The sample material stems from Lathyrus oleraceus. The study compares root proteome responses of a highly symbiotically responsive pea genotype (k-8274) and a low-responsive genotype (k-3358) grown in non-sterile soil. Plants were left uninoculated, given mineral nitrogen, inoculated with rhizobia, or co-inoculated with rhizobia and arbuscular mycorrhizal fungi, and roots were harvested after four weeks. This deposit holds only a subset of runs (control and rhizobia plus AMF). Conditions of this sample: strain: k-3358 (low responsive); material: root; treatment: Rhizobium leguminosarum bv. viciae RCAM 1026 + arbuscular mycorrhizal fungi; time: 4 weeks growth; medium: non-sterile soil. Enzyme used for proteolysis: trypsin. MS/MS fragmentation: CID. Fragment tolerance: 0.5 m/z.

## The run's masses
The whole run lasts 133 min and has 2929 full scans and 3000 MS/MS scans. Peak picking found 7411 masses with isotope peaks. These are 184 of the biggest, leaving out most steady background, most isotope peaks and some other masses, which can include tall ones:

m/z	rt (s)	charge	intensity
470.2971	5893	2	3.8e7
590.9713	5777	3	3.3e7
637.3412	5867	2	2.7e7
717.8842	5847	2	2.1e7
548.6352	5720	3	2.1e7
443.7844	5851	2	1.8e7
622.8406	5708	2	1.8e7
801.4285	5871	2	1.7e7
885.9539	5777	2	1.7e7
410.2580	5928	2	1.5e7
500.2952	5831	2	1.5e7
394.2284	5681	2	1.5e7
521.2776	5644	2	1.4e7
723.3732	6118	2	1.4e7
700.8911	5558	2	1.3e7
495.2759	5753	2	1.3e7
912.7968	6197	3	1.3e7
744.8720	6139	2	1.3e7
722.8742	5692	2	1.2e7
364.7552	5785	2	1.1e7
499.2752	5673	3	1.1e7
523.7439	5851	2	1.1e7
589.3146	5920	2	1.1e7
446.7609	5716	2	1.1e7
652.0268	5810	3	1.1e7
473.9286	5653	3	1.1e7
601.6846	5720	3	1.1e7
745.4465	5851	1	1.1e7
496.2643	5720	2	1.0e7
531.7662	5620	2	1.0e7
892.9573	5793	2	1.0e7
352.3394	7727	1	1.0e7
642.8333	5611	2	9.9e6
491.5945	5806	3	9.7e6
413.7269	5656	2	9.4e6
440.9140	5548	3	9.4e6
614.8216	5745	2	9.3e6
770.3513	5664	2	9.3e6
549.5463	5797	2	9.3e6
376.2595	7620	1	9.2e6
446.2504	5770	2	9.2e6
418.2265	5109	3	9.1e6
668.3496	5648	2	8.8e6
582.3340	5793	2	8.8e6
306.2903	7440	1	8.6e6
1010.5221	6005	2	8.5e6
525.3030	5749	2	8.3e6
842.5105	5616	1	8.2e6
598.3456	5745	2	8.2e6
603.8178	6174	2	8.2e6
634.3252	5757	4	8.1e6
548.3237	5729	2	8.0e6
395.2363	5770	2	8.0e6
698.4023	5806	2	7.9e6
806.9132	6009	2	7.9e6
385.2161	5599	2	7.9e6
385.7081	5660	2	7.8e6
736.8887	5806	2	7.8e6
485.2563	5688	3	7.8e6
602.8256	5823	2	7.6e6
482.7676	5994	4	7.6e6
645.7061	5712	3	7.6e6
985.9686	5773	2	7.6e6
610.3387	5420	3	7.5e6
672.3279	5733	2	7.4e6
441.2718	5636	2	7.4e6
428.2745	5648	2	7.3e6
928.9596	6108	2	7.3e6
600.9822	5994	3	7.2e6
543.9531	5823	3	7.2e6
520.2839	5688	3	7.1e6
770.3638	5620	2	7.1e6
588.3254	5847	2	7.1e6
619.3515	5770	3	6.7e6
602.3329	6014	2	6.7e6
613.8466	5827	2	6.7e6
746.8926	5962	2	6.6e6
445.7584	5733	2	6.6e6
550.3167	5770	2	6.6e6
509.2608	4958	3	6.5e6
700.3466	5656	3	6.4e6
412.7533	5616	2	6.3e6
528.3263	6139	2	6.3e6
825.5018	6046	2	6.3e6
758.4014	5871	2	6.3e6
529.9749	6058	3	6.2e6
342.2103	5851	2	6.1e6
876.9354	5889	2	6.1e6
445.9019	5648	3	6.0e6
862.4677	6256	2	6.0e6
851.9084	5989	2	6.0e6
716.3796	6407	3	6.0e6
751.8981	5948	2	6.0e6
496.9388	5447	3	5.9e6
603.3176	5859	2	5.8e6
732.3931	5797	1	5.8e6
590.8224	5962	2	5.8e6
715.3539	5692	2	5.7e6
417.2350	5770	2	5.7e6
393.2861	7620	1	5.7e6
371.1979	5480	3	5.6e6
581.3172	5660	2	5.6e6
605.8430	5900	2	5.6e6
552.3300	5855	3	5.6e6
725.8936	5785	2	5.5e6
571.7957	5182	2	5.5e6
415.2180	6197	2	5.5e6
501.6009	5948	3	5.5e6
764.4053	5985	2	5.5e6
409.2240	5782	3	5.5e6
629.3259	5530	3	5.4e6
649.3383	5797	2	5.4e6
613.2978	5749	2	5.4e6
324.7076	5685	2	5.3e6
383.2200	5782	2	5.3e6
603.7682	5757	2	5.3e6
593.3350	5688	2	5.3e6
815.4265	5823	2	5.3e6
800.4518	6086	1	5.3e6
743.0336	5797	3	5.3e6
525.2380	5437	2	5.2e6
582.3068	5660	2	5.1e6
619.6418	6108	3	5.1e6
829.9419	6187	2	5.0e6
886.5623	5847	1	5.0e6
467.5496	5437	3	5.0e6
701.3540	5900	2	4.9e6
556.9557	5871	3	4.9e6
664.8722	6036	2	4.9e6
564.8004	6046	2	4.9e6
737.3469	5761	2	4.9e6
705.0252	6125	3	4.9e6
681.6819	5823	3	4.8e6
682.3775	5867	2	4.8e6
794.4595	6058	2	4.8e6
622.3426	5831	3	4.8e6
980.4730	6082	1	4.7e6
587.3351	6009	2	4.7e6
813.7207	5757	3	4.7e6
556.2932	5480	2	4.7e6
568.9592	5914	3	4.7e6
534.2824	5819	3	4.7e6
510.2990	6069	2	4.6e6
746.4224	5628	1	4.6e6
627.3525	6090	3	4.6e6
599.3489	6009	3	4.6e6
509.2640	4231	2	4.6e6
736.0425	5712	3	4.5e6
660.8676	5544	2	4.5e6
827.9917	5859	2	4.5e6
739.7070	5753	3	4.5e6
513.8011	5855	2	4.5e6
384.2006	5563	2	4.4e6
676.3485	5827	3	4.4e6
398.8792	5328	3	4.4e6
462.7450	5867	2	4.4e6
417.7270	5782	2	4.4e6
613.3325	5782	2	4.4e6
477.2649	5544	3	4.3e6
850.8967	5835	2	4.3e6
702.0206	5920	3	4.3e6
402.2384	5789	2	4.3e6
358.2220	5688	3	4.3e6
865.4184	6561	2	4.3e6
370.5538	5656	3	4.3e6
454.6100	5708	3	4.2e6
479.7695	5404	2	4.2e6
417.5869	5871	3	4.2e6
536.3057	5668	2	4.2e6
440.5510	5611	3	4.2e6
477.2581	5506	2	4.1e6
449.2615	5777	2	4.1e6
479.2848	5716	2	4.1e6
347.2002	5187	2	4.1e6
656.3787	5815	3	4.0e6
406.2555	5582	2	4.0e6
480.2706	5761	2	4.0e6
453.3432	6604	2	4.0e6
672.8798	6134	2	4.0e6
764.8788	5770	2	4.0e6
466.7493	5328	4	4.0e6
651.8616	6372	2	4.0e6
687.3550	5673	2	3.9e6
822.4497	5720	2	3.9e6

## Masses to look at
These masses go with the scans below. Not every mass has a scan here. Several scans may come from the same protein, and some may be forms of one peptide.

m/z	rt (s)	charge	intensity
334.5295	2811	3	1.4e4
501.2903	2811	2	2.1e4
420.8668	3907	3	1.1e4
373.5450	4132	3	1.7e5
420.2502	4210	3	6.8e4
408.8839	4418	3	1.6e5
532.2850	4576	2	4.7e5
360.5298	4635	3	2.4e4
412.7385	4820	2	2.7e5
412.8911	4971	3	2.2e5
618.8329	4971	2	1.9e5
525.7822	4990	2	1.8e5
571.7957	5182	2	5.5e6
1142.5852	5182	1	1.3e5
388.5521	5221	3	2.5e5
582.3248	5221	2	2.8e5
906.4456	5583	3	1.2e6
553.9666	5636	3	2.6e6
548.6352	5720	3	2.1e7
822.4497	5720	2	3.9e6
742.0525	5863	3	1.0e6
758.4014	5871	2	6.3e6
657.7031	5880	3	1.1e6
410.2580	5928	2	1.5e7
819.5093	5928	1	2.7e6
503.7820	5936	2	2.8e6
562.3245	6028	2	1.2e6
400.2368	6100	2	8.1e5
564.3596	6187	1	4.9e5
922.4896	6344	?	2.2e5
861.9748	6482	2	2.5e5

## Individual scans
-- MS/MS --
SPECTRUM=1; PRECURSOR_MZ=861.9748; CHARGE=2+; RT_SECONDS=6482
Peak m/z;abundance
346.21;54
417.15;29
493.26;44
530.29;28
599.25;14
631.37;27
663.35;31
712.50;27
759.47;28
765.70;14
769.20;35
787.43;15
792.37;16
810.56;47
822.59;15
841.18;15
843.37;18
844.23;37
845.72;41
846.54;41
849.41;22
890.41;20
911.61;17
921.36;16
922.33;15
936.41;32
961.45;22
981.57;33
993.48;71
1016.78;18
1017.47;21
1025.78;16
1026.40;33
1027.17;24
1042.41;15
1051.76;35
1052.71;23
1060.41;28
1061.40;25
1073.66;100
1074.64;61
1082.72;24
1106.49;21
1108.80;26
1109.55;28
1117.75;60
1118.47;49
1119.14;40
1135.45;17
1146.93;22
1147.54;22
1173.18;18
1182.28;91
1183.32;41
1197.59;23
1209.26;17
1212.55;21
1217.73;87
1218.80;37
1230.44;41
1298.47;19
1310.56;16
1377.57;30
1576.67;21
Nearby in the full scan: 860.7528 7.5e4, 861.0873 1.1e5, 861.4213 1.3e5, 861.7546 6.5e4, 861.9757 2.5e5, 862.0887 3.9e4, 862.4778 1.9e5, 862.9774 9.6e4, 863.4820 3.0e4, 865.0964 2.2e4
Proposed peptides:
#1 SVLLGFLGGSEGLFAQK, probability 99%
Protein: Pyrophosphate--fructose 6-phosphate 1-phosphotransferase subunit alpha (PFP-ALPHA, A0A9D4WAF6)
Annotation:
  993.48 y10
  346.21 y3
  493.26 y4
  769.20 y15++
  936.41 y9
  663.35 y6
  1377.57 b14
  1060.41 b11
  759.47 a8
  712.50 b7-H2O or y14++
  1576.67 b16
  1106.49 y11
  1212.55 b13-H2O
  1310.56 y13
  792.37 y7
  787.43 b8
  599.25 b6-H2O

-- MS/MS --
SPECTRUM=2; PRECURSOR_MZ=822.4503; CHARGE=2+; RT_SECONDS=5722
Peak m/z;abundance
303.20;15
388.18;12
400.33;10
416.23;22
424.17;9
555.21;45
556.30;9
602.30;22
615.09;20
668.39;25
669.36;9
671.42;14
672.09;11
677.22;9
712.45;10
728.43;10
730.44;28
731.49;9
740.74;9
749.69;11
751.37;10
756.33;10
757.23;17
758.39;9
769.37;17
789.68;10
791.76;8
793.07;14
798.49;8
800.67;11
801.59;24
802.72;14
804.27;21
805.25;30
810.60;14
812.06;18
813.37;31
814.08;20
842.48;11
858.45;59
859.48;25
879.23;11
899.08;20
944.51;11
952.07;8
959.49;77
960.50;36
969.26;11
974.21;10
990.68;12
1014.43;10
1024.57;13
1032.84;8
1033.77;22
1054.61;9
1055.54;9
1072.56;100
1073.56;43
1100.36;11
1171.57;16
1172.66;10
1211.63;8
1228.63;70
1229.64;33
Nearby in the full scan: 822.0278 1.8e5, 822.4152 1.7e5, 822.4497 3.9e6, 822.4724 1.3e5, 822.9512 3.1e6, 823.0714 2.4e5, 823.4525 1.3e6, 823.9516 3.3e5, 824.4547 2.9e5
Proposed peptides:
#1 MGNIGVLTGAQGEIRK, probability 99%
Protein: Peroxidase (KIW84_014612, A0A9D5GZU2)
Annotation:
  1072.56 y10
  959.49 y9
  1228.63 y12
  858.45 y8
  555.21 b6-NH3
  1073.56 y10 13C
  960.50 y9 13C
  1229.64 y12 13C
  813.37 precursor-H2O++
  730.44 y6
  668.39 b7-NH3
  859.48 y8 13C
  602.30 y5
  416.23 y3 or b4
  769.37 b8-NH3
  1171.57 y11
  303.20 y2
  671.42 y13++
  1024.57 b11-H2O
  388.18 a4
  728.43 y14++
  1172.66 y11 13C
  1055.54 y10-NH3
  669.36 b7-NH3 13C
  556.30 b6-NH3 13C
  731.49 y6 13C
  1054.61 y10-H2O
  1211.63 y12-NH3 or b13-NH3

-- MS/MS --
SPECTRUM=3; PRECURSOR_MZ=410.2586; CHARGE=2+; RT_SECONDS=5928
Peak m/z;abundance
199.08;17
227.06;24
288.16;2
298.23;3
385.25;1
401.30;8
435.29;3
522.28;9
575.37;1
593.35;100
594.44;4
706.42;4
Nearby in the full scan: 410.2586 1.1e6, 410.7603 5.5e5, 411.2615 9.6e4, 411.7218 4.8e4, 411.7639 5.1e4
Proposed peptides:
#1 ILASFIR, probability 99%
Protein: Peroxidase (KIW84_014612, A0A9D5GZU2)
Annotation:
  593.35 y5
  227.06 b2
  199.08 a2
  522.28 y4
  401.30 precursor-H2O++
  594.44 y5 13C
  706.42 y6
  435.29 y3
  298.23 b3
  288.16 y2
  575.37 y5-H2O
  385.25 b4

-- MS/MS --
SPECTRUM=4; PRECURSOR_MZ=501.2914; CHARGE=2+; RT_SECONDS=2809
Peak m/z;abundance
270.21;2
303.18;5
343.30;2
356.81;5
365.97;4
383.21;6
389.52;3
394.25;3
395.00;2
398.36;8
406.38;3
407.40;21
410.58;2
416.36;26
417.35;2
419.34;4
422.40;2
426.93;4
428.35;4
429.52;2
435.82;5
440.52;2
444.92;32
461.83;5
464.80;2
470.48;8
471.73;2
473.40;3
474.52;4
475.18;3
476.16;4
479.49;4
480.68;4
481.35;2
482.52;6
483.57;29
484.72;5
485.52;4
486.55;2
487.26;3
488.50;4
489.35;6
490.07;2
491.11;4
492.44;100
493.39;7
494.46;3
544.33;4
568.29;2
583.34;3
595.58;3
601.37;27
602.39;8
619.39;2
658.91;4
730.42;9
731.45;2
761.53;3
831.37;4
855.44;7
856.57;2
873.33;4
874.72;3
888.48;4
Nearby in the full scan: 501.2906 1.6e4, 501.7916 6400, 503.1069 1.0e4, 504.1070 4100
Proposed peptides:
#1 IGTEGQIRK, probability 99%
Protein: Peroxidase (KIW84_075354, A0A9D4VTQ5)
Annotation:
  492.44 precursor-H2O++
  444.92 y8++
  601.37 y5
  416.36 y3 or y7++
  407.40 y7-H2O++
  730.42 y6
  602.39 y5 13C
  855.44 b8
  383.21 b4-H2O
  303.18 y2
  831.37 y7
  544.33 y4
  888.48 y8
  856.57 b8 13C
  731.45 y6 13C
  568.29 b6-H2O

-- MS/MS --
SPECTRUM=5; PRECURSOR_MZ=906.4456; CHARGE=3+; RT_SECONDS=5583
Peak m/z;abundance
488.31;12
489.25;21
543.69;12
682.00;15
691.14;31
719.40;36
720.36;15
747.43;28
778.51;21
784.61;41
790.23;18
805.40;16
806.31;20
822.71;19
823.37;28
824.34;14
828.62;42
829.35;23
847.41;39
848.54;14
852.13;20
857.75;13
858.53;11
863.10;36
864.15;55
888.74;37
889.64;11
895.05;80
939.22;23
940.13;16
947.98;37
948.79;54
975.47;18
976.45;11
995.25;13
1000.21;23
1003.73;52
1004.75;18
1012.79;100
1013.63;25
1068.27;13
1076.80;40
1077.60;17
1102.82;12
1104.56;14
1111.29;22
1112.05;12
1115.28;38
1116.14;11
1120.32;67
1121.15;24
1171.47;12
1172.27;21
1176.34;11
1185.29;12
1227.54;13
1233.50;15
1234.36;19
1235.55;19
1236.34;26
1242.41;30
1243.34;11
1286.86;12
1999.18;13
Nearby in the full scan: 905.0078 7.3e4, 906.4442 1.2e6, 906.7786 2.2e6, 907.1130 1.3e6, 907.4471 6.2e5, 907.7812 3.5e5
Proposed peptides: unknown

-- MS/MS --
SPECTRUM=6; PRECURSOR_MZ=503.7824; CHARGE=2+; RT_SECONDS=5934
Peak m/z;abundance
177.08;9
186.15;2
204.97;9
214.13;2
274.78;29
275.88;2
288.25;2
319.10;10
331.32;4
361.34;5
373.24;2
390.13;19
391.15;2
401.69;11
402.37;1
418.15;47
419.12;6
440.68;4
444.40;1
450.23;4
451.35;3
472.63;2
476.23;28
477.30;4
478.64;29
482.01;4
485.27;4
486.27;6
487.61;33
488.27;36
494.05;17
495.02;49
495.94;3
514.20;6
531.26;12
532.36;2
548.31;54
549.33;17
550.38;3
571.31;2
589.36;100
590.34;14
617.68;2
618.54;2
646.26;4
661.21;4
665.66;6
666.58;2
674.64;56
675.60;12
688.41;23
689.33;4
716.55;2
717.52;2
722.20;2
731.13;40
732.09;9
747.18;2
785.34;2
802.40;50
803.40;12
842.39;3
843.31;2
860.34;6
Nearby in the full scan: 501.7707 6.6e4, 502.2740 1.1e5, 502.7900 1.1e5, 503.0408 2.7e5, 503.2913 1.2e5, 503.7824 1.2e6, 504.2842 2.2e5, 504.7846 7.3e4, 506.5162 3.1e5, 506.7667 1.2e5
Proposed peptides:
#1 GFNVIDTIK, probability 99%
Protein: Peroxidase (KIW84_034001, A0A9D5B4K6)
Annotation:
  589.36 y5
  802.40 y7
  495.02 precursor-H2O++
  418.15 b4
  476.23 y4
  688.41 y6
  590.34 y5 13C
  531.26 b5
  803.40 y7 13C
  401.69 y7++
  319.10 b3
  204.97 b2
  177.08 a2
  860.34 b8
  514.20 b5-NH3
  419.12 b4 13C
  361.34 y3
  689.33 y6 13C
  646.26 b6
  477.30 y4 13C
  842.39 b8-H2O
  532.36 b5 13C
  785.34 y7-NH3
  571.31 y5-H2O

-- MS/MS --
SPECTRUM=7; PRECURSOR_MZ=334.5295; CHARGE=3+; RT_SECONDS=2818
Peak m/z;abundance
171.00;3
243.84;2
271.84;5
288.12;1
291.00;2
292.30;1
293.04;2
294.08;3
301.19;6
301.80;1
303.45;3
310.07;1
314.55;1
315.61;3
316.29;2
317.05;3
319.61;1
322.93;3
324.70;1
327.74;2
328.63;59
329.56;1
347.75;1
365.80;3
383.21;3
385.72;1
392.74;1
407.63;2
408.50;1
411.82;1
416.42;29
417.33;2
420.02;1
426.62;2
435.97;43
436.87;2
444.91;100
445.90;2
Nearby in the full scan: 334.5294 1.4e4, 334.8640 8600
Proposed peptides:
#1 IGTEGQIRK, probability 98%
Protein: Peroxidase (KIW84_075354, A0A9D4VTQ5)
Annotation:
  444.91 y8++
  328.63 precursor-H2O+++
  435.97 y8-H2O++
  416.42 y3 or y7++
  301.19 y5++
  365.80 y6++
  171.00 b2
  383.21 b4-H2O

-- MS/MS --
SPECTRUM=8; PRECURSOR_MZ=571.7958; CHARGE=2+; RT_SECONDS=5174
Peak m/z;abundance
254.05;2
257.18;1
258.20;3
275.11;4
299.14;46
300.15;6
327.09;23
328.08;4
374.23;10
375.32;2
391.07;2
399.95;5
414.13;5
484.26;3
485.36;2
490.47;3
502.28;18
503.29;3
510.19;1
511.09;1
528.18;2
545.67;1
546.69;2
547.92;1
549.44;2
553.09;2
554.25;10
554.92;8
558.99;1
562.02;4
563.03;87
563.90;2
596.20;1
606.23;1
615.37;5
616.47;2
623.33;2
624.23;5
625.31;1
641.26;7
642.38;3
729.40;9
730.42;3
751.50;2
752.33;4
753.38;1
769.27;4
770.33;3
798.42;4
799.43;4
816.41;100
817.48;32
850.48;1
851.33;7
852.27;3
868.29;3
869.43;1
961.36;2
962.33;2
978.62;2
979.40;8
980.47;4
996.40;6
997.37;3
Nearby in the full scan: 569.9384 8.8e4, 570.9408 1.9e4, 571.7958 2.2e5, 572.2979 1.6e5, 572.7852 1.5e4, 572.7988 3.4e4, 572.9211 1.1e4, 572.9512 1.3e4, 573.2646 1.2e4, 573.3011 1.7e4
Proposed peptides:
#1 YYSNLQVQK, probability 99%
Protein: Peroxidase (KIW84_014612, A0A9D5GZU2)
Annotation:
  816.41 y7
  563.03 precursor-H2O++
  299.14 a2
  817.48 y7 13C
  327.09 b2
  502.28 y4
  374.23 y3
  729.40 y6
  979.40 y8 or b8-NH3
  641.26 b5
  851.33 b7-NH3
  996.40 b8
  615.37 y5
  414.13 b3
  624.23 b5-NH3
  799.43 y7-NH3
  752.33 b6-NH3
  769.27 b6
  798.42 y7-H2O
  275.11 y2
  852.27 b7-NH3 13C
  997.37 b8 13C
  868.29 b7
  503.29 y4 13C
  730.42 y6 13C
  258.20 y2-NH3
  770.33 b6 13C
  484.26 y4-H2O
  642.38 b5 13C
  528.18 b4
  616.47 y5 13C
  375.32 y3 13C
  625.31 b5-NH3 13C
  753.38 b6-NH3 13C
  869.43 b7 13C

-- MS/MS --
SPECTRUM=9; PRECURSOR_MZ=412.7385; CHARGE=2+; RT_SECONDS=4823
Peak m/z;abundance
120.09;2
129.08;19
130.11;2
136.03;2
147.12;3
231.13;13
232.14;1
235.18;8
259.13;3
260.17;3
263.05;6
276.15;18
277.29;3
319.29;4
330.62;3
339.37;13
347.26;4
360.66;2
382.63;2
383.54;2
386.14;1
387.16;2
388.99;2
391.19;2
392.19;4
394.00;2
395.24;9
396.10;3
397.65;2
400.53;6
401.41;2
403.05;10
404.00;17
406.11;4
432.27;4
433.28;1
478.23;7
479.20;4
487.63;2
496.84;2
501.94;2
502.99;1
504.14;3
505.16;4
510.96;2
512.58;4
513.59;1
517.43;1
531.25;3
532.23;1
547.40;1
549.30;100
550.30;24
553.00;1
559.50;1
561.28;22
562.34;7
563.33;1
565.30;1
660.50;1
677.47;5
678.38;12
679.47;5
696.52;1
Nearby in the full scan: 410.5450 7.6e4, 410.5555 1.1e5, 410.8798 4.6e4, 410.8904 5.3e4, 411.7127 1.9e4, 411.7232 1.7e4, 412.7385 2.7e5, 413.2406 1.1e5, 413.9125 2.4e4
Proposed peptides:
#1 FKASMIK, probability 95%
Protein: Peroxidase (KIW84_014612, A0A9D5GZU2)
Annotation:
  549.30 y5
  550.30 y5 13C
  129.08 y1-H2O
  276.15 b2
  404.00 precursor-H2O++
  339.37 y6++
  678.38 b6
  478.23 y4
  677.47 y6
  679.47 b6 13C
  319.29 a3
  347.26 b3
  147.12 y1
  259.13 b2-NH3
  531.25 y5-H2O
  260.17 y2
  391.19 y3

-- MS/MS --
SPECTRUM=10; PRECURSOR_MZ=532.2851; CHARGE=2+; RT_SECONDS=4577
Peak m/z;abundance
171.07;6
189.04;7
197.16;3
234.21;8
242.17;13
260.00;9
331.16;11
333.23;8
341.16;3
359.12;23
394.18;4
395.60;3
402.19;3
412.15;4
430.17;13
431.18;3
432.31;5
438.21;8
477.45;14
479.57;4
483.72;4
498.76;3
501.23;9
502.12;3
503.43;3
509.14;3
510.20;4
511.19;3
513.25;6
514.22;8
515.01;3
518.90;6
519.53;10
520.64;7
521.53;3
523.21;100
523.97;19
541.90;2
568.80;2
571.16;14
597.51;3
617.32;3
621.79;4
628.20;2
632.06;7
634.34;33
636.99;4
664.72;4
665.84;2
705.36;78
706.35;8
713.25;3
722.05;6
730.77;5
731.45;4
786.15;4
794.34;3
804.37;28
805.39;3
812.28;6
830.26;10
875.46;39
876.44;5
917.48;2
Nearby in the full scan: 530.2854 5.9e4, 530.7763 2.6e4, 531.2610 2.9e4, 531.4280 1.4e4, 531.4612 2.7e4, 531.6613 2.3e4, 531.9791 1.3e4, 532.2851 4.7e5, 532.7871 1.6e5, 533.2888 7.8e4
Proposed peptides:
#1 STAVADSVVSK, probability 99%
Protein: Sieve element occlusion (KIW84_063245, A0A9D4W9K0)
Annotation:
  523.21 precursor-H2O++
  705.36 y7
  875.46 y9
  634.34 y6
  804.37 y8
  359.12 b4
  430.17 b5
  242.17 b3-H2O
  331.16 a4
  830.26 b9
  519.53 y5
  501.23 y5-H2O
  260.00 b3
  234.21 y2
  706.35 y7 13C
  333.23 y3
  189.04 b2
  171.07 b2-H2O
  812.28 b9-H2O
  876.44 y9 13C
  432.31 y4
  412.15 b5-H2O
  731.45 b8
  713.25 b8-H2O
  341.16 b4-H2O
  502.12 y5-H2O 13C
  617.32 y6-NH3
  805.39 y8 13C
  431.18 b5 13C
  917.48 b10

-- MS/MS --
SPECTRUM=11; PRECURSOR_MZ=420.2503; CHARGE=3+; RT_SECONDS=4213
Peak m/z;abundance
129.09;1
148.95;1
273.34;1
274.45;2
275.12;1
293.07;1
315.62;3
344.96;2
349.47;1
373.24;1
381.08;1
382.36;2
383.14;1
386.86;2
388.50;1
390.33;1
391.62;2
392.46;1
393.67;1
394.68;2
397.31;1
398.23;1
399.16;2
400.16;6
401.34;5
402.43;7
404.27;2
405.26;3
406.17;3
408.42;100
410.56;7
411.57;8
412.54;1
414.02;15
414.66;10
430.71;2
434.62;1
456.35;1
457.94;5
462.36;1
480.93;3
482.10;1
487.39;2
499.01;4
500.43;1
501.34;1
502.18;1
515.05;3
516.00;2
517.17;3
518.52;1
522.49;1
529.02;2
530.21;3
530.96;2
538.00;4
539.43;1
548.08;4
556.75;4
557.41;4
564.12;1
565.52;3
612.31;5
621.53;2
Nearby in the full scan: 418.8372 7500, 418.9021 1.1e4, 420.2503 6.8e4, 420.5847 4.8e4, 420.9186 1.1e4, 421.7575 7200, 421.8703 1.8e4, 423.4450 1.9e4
Proposed peptides:
#1 QAAKTEIEKLK, probability 80%
Protein: Proteasome subunit alpha type (KIW84_012258, A0A9D5BHA0), if the peptide is right
Annotation:
  414.66 precursor-H2O+++
  430.71 y7++

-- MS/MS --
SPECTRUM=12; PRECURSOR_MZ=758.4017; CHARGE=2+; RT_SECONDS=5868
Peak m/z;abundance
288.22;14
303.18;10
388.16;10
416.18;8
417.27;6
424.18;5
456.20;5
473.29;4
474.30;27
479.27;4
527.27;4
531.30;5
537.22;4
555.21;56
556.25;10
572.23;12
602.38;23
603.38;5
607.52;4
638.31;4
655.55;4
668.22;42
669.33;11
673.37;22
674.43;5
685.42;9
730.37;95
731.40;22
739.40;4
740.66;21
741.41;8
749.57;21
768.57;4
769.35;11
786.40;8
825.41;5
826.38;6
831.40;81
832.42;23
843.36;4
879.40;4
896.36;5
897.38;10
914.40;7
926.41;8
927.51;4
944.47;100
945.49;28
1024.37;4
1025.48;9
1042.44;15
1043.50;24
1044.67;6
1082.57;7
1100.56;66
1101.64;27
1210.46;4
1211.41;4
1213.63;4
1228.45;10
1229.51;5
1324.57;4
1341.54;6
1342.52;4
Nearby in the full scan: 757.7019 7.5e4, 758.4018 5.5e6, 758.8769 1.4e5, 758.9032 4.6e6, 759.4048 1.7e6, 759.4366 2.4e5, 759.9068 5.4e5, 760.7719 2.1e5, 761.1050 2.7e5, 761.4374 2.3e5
Relative to scan 2, this peptide measures about 128.10 Da lighter. Moved by the same mass: scan 2's y5 to 474.30 (y4 here), y6 to 602.38 (y5 here), y8 to 730.37 (y7 here), y9 to 831.40 (y8 here), y10 to 944.47 (y9 here).
Proposed peptides:
#1 MGNIGVLTGAQGEIR, probability 99%
Protein: Peroxidase (KIW84_014612, A0A9D5GZU2)
Annotation:
  944.47 y9
  730.37 y7
  831.40 y8
  1100.56 y11
  555.21 b6-NH3
  945.49 y9 13C
  474.30 y4
  1101.64 y11 13C
  1043.50 y10
  602.38 y5
  832.42 y8 13C
  673.37 y6
  731.40 y7 13C
  749.57 precursor-H2O++
  1042.44 b11
  288.22 y2
  572.23 b6
  769.35 b8-NH3
  388.16 a4
  1228.45 b13
  303.18 b3
  556.25 b6-NH3 13C
  897.38 b10-NH3
  685.42 b7
  1025.48 b11-NH3
  926.41 y9-H2O
  416.18 b4
  786.40 b8
  914.40 b10
  1341.54 b14
  826.38 b9-NH3
  1044.67 y10 13C
  896.36 b10-H2O
  825.41 b9-H2O
  674.43 y6 13C
  1229.51 b13 13C
  603.38 y5 13C
  843.36 b9
  1213.63 y12
  473.29 b5
  1324.57 b14-NH3
  607.52 y12++
  1342.52 b14 13C

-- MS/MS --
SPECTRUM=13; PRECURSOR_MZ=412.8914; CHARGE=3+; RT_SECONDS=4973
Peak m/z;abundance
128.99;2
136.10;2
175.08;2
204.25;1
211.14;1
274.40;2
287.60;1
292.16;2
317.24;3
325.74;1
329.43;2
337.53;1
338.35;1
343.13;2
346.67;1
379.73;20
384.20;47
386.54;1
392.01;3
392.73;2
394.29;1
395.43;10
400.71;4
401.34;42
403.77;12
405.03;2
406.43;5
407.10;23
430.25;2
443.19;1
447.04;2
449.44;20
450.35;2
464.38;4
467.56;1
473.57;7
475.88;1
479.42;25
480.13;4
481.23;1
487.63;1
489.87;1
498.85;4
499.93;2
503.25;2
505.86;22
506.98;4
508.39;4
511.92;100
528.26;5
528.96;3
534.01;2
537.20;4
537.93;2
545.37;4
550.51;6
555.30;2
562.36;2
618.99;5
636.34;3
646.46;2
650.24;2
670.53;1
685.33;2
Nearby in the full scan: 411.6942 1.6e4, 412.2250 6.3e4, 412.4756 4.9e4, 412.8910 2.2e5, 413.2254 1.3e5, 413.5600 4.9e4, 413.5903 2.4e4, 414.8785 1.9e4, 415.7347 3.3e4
Proposed peptides:
#1 YKNQGTDLLGK, probability 99%
Protein: glutathione transferase (KIW84_055426, A0A9D5AFS8)
Annotation:
  407.10 precursor-H2O+++
  395.43 b7-H2O++
  406.43 b3
  545.37 y5
  317.24 y3
  430.25 y4
  646.46 y6

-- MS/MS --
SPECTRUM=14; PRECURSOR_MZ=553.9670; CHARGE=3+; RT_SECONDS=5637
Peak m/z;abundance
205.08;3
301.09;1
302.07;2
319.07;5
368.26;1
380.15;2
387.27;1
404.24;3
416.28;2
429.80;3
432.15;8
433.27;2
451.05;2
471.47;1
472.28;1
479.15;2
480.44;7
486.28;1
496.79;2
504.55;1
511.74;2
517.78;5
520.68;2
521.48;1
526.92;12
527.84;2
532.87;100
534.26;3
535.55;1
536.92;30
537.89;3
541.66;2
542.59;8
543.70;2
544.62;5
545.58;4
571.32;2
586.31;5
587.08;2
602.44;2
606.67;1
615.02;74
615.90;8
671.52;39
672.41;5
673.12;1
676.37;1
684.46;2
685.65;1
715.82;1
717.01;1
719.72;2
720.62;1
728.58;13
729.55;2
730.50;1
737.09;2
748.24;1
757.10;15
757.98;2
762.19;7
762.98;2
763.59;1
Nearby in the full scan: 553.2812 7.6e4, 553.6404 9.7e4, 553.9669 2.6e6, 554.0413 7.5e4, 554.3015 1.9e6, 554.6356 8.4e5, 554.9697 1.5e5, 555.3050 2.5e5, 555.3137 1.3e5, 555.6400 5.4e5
Relative to scan 2, the neutral mass is about 15.99 Da heavier. Shared peaks include that scan's y5, y13++ and y14++.
Proposed peptides:
#1 M(+15.99)GNIGVLTGAQGEIRK, probability 99%
Protein: Peroxidase (KIW84_014612, A0A9D5GZU2)
Annotation:
  615.02 y12++
  671.52 y13++
  536.92 y10++
  757.10 y15++
  728.58 y14++
  432.15 b4
  319.07 b3
  586.31 y11++
  205.08 b2
  429.80 y8++
  602.44 y5
  416.28 y3
  433.27 b4 13C

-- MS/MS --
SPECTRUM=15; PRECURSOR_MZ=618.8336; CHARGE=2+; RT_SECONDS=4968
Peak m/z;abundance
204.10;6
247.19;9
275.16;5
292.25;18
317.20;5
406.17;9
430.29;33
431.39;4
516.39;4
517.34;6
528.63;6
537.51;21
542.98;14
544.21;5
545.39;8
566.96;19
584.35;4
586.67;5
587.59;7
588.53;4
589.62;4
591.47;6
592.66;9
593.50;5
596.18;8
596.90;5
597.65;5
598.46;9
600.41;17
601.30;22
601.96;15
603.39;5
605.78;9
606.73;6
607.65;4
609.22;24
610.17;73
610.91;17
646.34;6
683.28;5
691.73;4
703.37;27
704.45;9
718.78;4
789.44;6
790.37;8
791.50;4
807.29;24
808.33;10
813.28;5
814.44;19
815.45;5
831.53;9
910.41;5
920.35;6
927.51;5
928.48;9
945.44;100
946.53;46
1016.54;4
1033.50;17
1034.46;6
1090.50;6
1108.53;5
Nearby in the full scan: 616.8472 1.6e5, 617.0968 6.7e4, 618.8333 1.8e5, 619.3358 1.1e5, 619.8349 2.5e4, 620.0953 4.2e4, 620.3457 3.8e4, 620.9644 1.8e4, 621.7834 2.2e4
The same neutral mass as scan 13, in a different charge state and at about the same time. Shared peaks include scan 13's b3, y3, y4, y5 and y6.
Proposed peptides:
#1 YKNQGTDLLGK, probability 99%
Protein: glutathione transferase (KIW84_055426, A0A9D5AFS8)
Annotation:
  945.44 y9
  610.17 precursor-H2O++
  946.53 y9 13C
  430.29 y4
  703.37 y7
  807.29 b7
  537.51 y10++
  814.44 y8-NH3
  292.25 b2
  1033.50 b9
  808.33 b7 13C
  704.45 y7 13C
  831.53 y8
  406.17 b3
  928.48 y9-NH3
  790.37 b7-NH3
  545.39 y5
  204.10 y2
  646.34 y6
  1090.50 b10
  1034.46 b9 13C
  789.44 b7-H2O
  920.35 b8
  927.51 y9-H2O
  317.20 y3
  815.45 y8-NH3 13C
  275.16 b2-NH3
  1016.54 b9-NH3
  791.50 b7-NH3 13C
  431.39 y4 13C

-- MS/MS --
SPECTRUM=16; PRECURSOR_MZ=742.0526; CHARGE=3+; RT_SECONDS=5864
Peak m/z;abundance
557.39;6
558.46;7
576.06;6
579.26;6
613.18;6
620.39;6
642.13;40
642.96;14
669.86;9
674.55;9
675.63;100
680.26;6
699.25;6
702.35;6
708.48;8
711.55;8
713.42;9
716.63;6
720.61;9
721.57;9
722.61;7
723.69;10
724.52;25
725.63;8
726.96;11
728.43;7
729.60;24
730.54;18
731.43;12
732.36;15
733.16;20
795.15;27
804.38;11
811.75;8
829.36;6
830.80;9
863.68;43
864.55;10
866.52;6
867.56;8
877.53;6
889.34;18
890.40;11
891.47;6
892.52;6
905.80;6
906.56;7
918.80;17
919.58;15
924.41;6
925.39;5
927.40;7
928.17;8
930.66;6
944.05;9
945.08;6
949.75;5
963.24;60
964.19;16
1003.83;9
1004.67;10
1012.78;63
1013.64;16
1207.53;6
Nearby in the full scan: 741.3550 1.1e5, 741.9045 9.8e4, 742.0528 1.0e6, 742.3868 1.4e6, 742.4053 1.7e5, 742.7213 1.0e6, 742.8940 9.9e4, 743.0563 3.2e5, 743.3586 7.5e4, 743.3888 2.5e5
Proposed peptides:
#1 SIVAQHLQSNEKFFTEFAK, probability 99%
Protein: Peroxidase (KIW84_075354, A0A9D4VTQ5)
Annotation:
  675.63 y17+++
  1012.78 y17++
  963.24 y16++
  863.68 y14++
  795.15 y13++
  889.34 y7
  732.36 b7-NH3
  890.40 y7 13C
  674.55 y11++
  927.40 y15++
  1207.53 b11
  877.53 b8
  930.66 b16++

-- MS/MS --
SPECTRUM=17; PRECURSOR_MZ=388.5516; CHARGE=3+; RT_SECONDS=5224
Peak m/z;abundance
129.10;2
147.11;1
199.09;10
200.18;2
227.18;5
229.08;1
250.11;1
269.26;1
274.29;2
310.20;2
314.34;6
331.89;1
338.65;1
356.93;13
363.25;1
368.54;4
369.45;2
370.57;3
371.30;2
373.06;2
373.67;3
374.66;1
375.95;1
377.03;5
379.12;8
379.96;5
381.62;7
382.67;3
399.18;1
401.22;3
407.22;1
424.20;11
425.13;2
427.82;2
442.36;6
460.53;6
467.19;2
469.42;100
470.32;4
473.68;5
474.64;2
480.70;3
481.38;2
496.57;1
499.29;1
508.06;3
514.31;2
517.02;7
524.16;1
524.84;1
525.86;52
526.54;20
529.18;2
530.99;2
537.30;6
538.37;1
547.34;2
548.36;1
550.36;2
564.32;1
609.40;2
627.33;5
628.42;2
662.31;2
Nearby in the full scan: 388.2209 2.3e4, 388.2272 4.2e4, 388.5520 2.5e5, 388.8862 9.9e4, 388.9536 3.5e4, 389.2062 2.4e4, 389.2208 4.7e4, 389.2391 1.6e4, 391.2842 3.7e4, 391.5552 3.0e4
Proposed peptides:
#1 LIREDLNYK, probability 99%
Protein: Sieve element occlusion (KIW84_063245, A0A9D4W9K0)
Annotation:
  469.42 y7++
  525.86 y8++
  424.20 y3
  199.09 a2
  537.30 y4
  314.34 b5++
  227.18 b2
  627.33 b5
  310.20 y2
  425.13 y3 13C
  129.10 y1-H2O
  628.42 b5 13C
  538.37 y4 13C

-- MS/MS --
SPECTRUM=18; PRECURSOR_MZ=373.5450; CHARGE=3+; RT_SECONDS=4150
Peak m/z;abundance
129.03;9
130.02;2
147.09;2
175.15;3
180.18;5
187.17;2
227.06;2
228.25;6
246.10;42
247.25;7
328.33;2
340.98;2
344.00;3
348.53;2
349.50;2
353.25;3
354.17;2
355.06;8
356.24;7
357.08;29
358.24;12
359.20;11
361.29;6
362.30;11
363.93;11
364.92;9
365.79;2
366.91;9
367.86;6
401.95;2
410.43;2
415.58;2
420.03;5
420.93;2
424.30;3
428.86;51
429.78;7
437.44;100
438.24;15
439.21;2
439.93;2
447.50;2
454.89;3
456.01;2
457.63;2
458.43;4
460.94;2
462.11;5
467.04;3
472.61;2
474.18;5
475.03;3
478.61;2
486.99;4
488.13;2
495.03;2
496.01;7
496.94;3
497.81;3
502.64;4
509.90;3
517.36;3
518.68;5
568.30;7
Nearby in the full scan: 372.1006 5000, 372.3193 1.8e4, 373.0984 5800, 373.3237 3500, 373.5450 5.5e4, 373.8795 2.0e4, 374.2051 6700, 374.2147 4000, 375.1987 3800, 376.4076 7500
Proposed peptides: not identified

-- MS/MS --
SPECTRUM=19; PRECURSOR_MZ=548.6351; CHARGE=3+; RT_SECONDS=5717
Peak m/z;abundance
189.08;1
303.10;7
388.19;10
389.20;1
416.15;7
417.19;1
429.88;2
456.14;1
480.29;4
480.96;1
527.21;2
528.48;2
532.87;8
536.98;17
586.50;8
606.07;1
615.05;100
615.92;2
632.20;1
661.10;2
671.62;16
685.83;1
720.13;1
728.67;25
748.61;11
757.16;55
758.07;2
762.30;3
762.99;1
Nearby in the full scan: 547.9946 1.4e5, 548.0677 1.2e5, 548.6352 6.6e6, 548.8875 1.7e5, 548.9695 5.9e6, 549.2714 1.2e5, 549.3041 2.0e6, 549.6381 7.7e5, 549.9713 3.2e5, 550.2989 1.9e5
Compared with scan 14, this peptide measures about 16.00 Da lighter. Shared peaks include that scan's y8++, y10++, y11++, y14++ and y15++.
Proposed peptides:
#1 MGNIGVLTGAQGEIRK, probability 99%
Protein: Peroxidase (KIW84_014612, A0A9D5GZU2)
Annotation:
  615.05 y12++ or b13++
  757.16 y15++
  728.67 y14++
  536.98 y10++
  671.62 y13++ or b14++
  388.19 a4
  586.50 y11++
  480.29 y9++
  429.88 y8++
  527.21 y4-H2O

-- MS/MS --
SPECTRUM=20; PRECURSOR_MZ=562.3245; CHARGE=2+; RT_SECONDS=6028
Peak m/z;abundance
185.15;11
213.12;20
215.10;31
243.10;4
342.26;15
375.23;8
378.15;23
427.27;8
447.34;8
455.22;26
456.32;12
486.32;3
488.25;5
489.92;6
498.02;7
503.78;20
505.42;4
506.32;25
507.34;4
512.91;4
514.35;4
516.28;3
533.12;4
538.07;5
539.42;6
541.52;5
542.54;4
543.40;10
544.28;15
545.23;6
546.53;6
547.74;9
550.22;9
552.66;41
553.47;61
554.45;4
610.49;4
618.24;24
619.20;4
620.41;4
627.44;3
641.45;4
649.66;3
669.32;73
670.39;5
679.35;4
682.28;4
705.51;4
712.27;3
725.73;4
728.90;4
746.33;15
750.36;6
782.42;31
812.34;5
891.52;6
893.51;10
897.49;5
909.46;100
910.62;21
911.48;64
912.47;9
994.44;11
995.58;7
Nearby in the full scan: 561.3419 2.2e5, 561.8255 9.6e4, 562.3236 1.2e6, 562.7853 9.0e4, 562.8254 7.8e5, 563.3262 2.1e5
Proposed peptides:
#1 VLELYKYPV, probability 99%
Protein: glutathione transferase (KIW84_055426, A0A9D5AFS8)
Annotation:
  909.46 b7
  669.32 y5
  911.48 y7
  553.47 precursor-H2O++
  782.42 y6
  215.10 y2
  455.22 b4
  506.32 y4
  618.24 b5
  378.15 y3
  910.62 b7 13C
  503.78 b8++ or y8-H2O++
  213.12 b2
  746.33 b6
  342.26 b3
  185.15 a2
  893.51 y7-H2O
  912.47 y7 13C
  447.34 y7-H2O++
  427.27 a4
  891.52 b7-H2O
  670.39 y5 13C
  488.25 y4-H2O
  507.34 y4 13C
  619.20 b5 13C

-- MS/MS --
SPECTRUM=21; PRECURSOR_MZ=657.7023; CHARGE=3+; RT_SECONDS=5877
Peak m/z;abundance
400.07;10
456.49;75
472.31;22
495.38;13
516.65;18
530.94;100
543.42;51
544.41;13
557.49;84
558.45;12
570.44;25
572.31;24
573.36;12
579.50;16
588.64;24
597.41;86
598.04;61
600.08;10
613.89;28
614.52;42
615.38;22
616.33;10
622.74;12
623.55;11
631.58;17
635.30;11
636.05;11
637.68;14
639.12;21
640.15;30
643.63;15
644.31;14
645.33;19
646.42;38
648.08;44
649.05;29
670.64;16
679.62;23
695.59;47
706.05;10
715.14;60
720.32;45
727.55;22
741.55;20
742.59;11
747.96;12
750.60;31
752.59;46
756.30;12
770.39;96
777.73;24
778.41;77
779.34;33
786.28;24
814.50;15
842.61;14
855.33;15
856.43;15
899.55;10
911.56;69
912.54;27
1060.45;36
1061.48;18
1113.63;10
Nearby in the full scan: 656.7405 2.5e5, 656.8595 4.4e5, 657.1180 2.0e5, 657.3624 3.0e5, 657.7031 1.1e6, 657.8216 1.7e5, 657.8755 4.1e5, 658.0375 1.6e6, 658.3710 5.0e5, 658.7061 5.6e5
Proposed peptides:
#1 YVHQHIPNAPSLAAALIR, probability 99%
Protein: Peroxidase (KIW84_075354, A0A9D4VTQ5)
Annotation:
  530.94 b9++
  597.41 y12++
  778.41 b6
  456.49 y9++
  911.56 y9
  715.14 b13++
  543.42 y5
  614.52 y6
  1060.45 b9
  779.34 b6 13C
  750.60 b14++
  912.54 y9 13C
  570.44 b10-H2O++ or y16+++
  786.28 b15++ or y15++
  679.62 b12++
  727.55 y7
  615.38 y6 13C
  472.31 y4
  741.55 b14-H2O++
  1061.48 b9 13C
  579.50 b10++
  814.50 y8
  855.33 y16++
  842.61 b16++
  544.41 y5 13C
  495.38 b8++
  622.74 b11++
  400.07 b3
  706.05 b13-H2O++

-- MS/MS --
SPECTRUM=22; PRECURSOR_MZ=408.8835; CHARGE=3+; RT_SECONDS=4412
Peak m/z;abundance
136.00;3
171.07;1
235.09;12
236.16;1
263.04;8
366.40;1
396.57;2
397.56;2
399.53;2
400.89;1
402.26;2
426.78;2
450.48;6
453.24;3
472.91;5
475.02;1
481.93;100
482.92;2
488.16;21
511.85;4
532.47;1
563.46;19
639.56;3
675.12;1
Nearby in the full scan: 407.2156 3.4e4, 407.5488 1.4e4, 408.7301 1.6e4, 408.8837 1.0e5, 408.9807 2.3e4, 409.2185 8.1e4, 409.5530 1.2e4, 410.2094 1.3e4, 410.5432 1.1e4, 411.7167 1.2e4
Proposed peptides:
#1 VYGPTYGSPKR, probability 65%
Protein: glutathione transferase (KIW84_055426, A0A9D5AFS8), if the peptide is right
Annotation:
  481.93 y9++
  563.46 y10++
  235.09 a2
  263.04 b2
  472.91 y9-H2O++
  136.00 imm(Y)

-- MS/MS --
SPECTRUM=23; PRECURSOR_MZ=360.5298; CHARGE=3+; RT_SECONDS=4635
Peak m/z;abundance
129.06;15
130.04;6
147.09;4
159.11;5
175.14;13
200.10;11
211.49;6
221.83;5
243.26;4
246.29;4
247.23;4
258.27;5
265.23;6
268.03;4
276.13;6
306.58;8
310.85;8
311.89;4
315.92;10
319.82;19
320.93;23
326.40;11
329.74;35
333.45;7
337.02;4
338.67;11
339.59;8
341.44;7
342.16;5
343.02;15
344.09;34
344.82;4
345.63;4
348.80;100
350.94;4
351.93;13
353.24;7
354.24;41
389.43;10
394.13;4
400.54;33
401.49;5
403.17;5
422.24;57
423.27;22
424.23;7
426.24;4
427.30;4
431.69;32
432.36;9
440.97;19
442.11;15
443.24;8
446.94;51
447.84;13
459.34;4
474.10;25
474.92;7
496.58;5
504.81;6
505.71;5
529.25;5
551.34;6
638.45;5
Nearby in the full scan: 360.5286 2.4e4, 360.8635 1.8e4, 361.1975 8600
Proposed peptides:
#1 AKLESEFQK, probability 99%
Protein: V-type proton ATPase subunit G (KIW84_061941, A0A9D4W3V5)
Annotation:
  422.24 y3
  329.74 b6++
  423.27 y3 13C
  319.82 y5++
  440.97 y7++
  129.06 y1-H2O
  200.10 b2
  310.85 y5-H2O++
  276.13 y4++
  551.34 y4
  529.25 b5
  147.09 y1

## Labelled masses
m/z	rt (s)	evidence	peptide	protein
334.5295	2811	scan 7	IGTEGQIRK	Peroxidase (A0A9D4VTQ5)
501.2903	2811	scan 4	IGTEGQIRK	Peroxidase (A0A9D4VTQ5)
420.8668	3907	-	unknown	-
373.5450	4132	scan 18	unknown	-
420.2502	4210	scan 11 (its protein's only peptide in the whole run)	QAAKTEIEKLK (uncertain)	Proteasome subunit alpha type (A0A9D5BHA0), if the peptide is right (rests on one peptide)
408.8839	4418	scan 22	VYGPTYGSPKR (uncertain)	glutathione transferase (A0A9D5AFS8), if the peptide is right
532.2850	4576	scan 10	STAVADSVVSK	Sieve element occlusion (A0A9D4W9K0)
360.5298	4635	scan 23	AKLESEFQK	V-type proton ATPase subunit G (A0A9D4W3V5)
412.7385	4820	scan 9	FKASMIK	Peroxidase (A0A9D5GZU2)
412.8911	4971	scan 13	YKNQGTDLLGK	glutathione transferase (A0A9D5AFS8)
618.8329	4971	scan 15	YKNQGTDLLGK	glutathione transferase (A0A9D5AFS8)
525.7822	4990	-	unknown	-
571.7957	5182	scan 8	YYSNLQVQK	Peroxidase (A0A9D5GZU2)
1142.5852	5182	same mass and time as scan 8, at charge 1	YYSNLQVQK	Peroxidase (A0A9D5GZU2)
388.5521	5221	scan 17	LIREDLNYK	Sieve element occlusion (A0A9D4W9K0)
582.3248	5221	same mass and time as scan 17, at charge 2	LIREDLNYK	Sieve element occlusion (A0A9D4W9K0)
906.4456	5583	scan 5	unknown	-
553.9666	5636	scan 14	M(+15.99)GNIGVLTGAQGEIRK	Peroxidase (A0A9D5GZU2)
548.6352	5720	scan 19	MGNIGVLTGAQGEIRK	Peroxidase (A0A9D5GZU2)
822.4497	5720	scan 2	MGNIGVLTGAQGEIRK	Peroxidase (A0A9D5GZU2)
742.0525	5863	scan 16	SIVAQHLQSNEKFFTEFAK	Peroxidase (A0A9D4VTQ5)
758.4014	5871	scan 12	MGNIGVLTGAQGEIR	Peroxidase (A0A9D5GZU2)
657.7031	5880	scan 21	YVHQHIPNAPSLAAALIR	Peroxidase (A0A9D4VTQ5)
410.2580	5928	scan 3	ILASFIR	Peroxidase (A0A9D5GZU2)
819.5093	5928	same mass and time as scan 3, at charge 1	ILASFIR	Peroxidase (A0A9D5GZU2)
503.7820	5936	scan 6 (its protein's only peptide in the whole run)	GFNVIDTIK	Peroxidase (A0A9D5B4K6) (rests on one peptide)
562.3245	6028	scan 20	VLELYKYPV	glutathione transferase (A0A9D5AFS8)
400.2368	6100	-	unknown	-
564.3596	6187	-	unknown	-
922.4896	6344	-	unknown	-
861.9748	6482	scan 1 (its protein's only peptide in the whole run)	SVLLGFLGGSEGLFAQK	PFP-ALPHA (rests on one peptide)

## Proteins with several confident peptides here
- Scans 2, 3, 8, 9, 12, 14 and 19: 5 peptides of Peroxidase (KIW84_014612, A0A9D5GZU2). These scans cover residues 60-66, 260-268 and 303-325 of its 353 residues.
- Scans 4, 7, 16 and 21: 3 peptides of Peroxidase (KIW84_075354, A0A9D4VTQ5). These scans cover residues 44-61, 280-298 and 310-318 of its 324 residues.
- Scans 10 and 17: 2 peptides of Sieve element occlusion (KIW84_063245, A0A9D4W9K0). These scans cover residues 81-91 and 434-442 of its 715 residues.
- Scans 13, 15 and 20: 2 peptides of glutathione transferase (KIW84_055426, A0A9D5AFS8). These scans cover residues 67-77 and 197-205 of its 205 residues. Scan 22 may belong here too.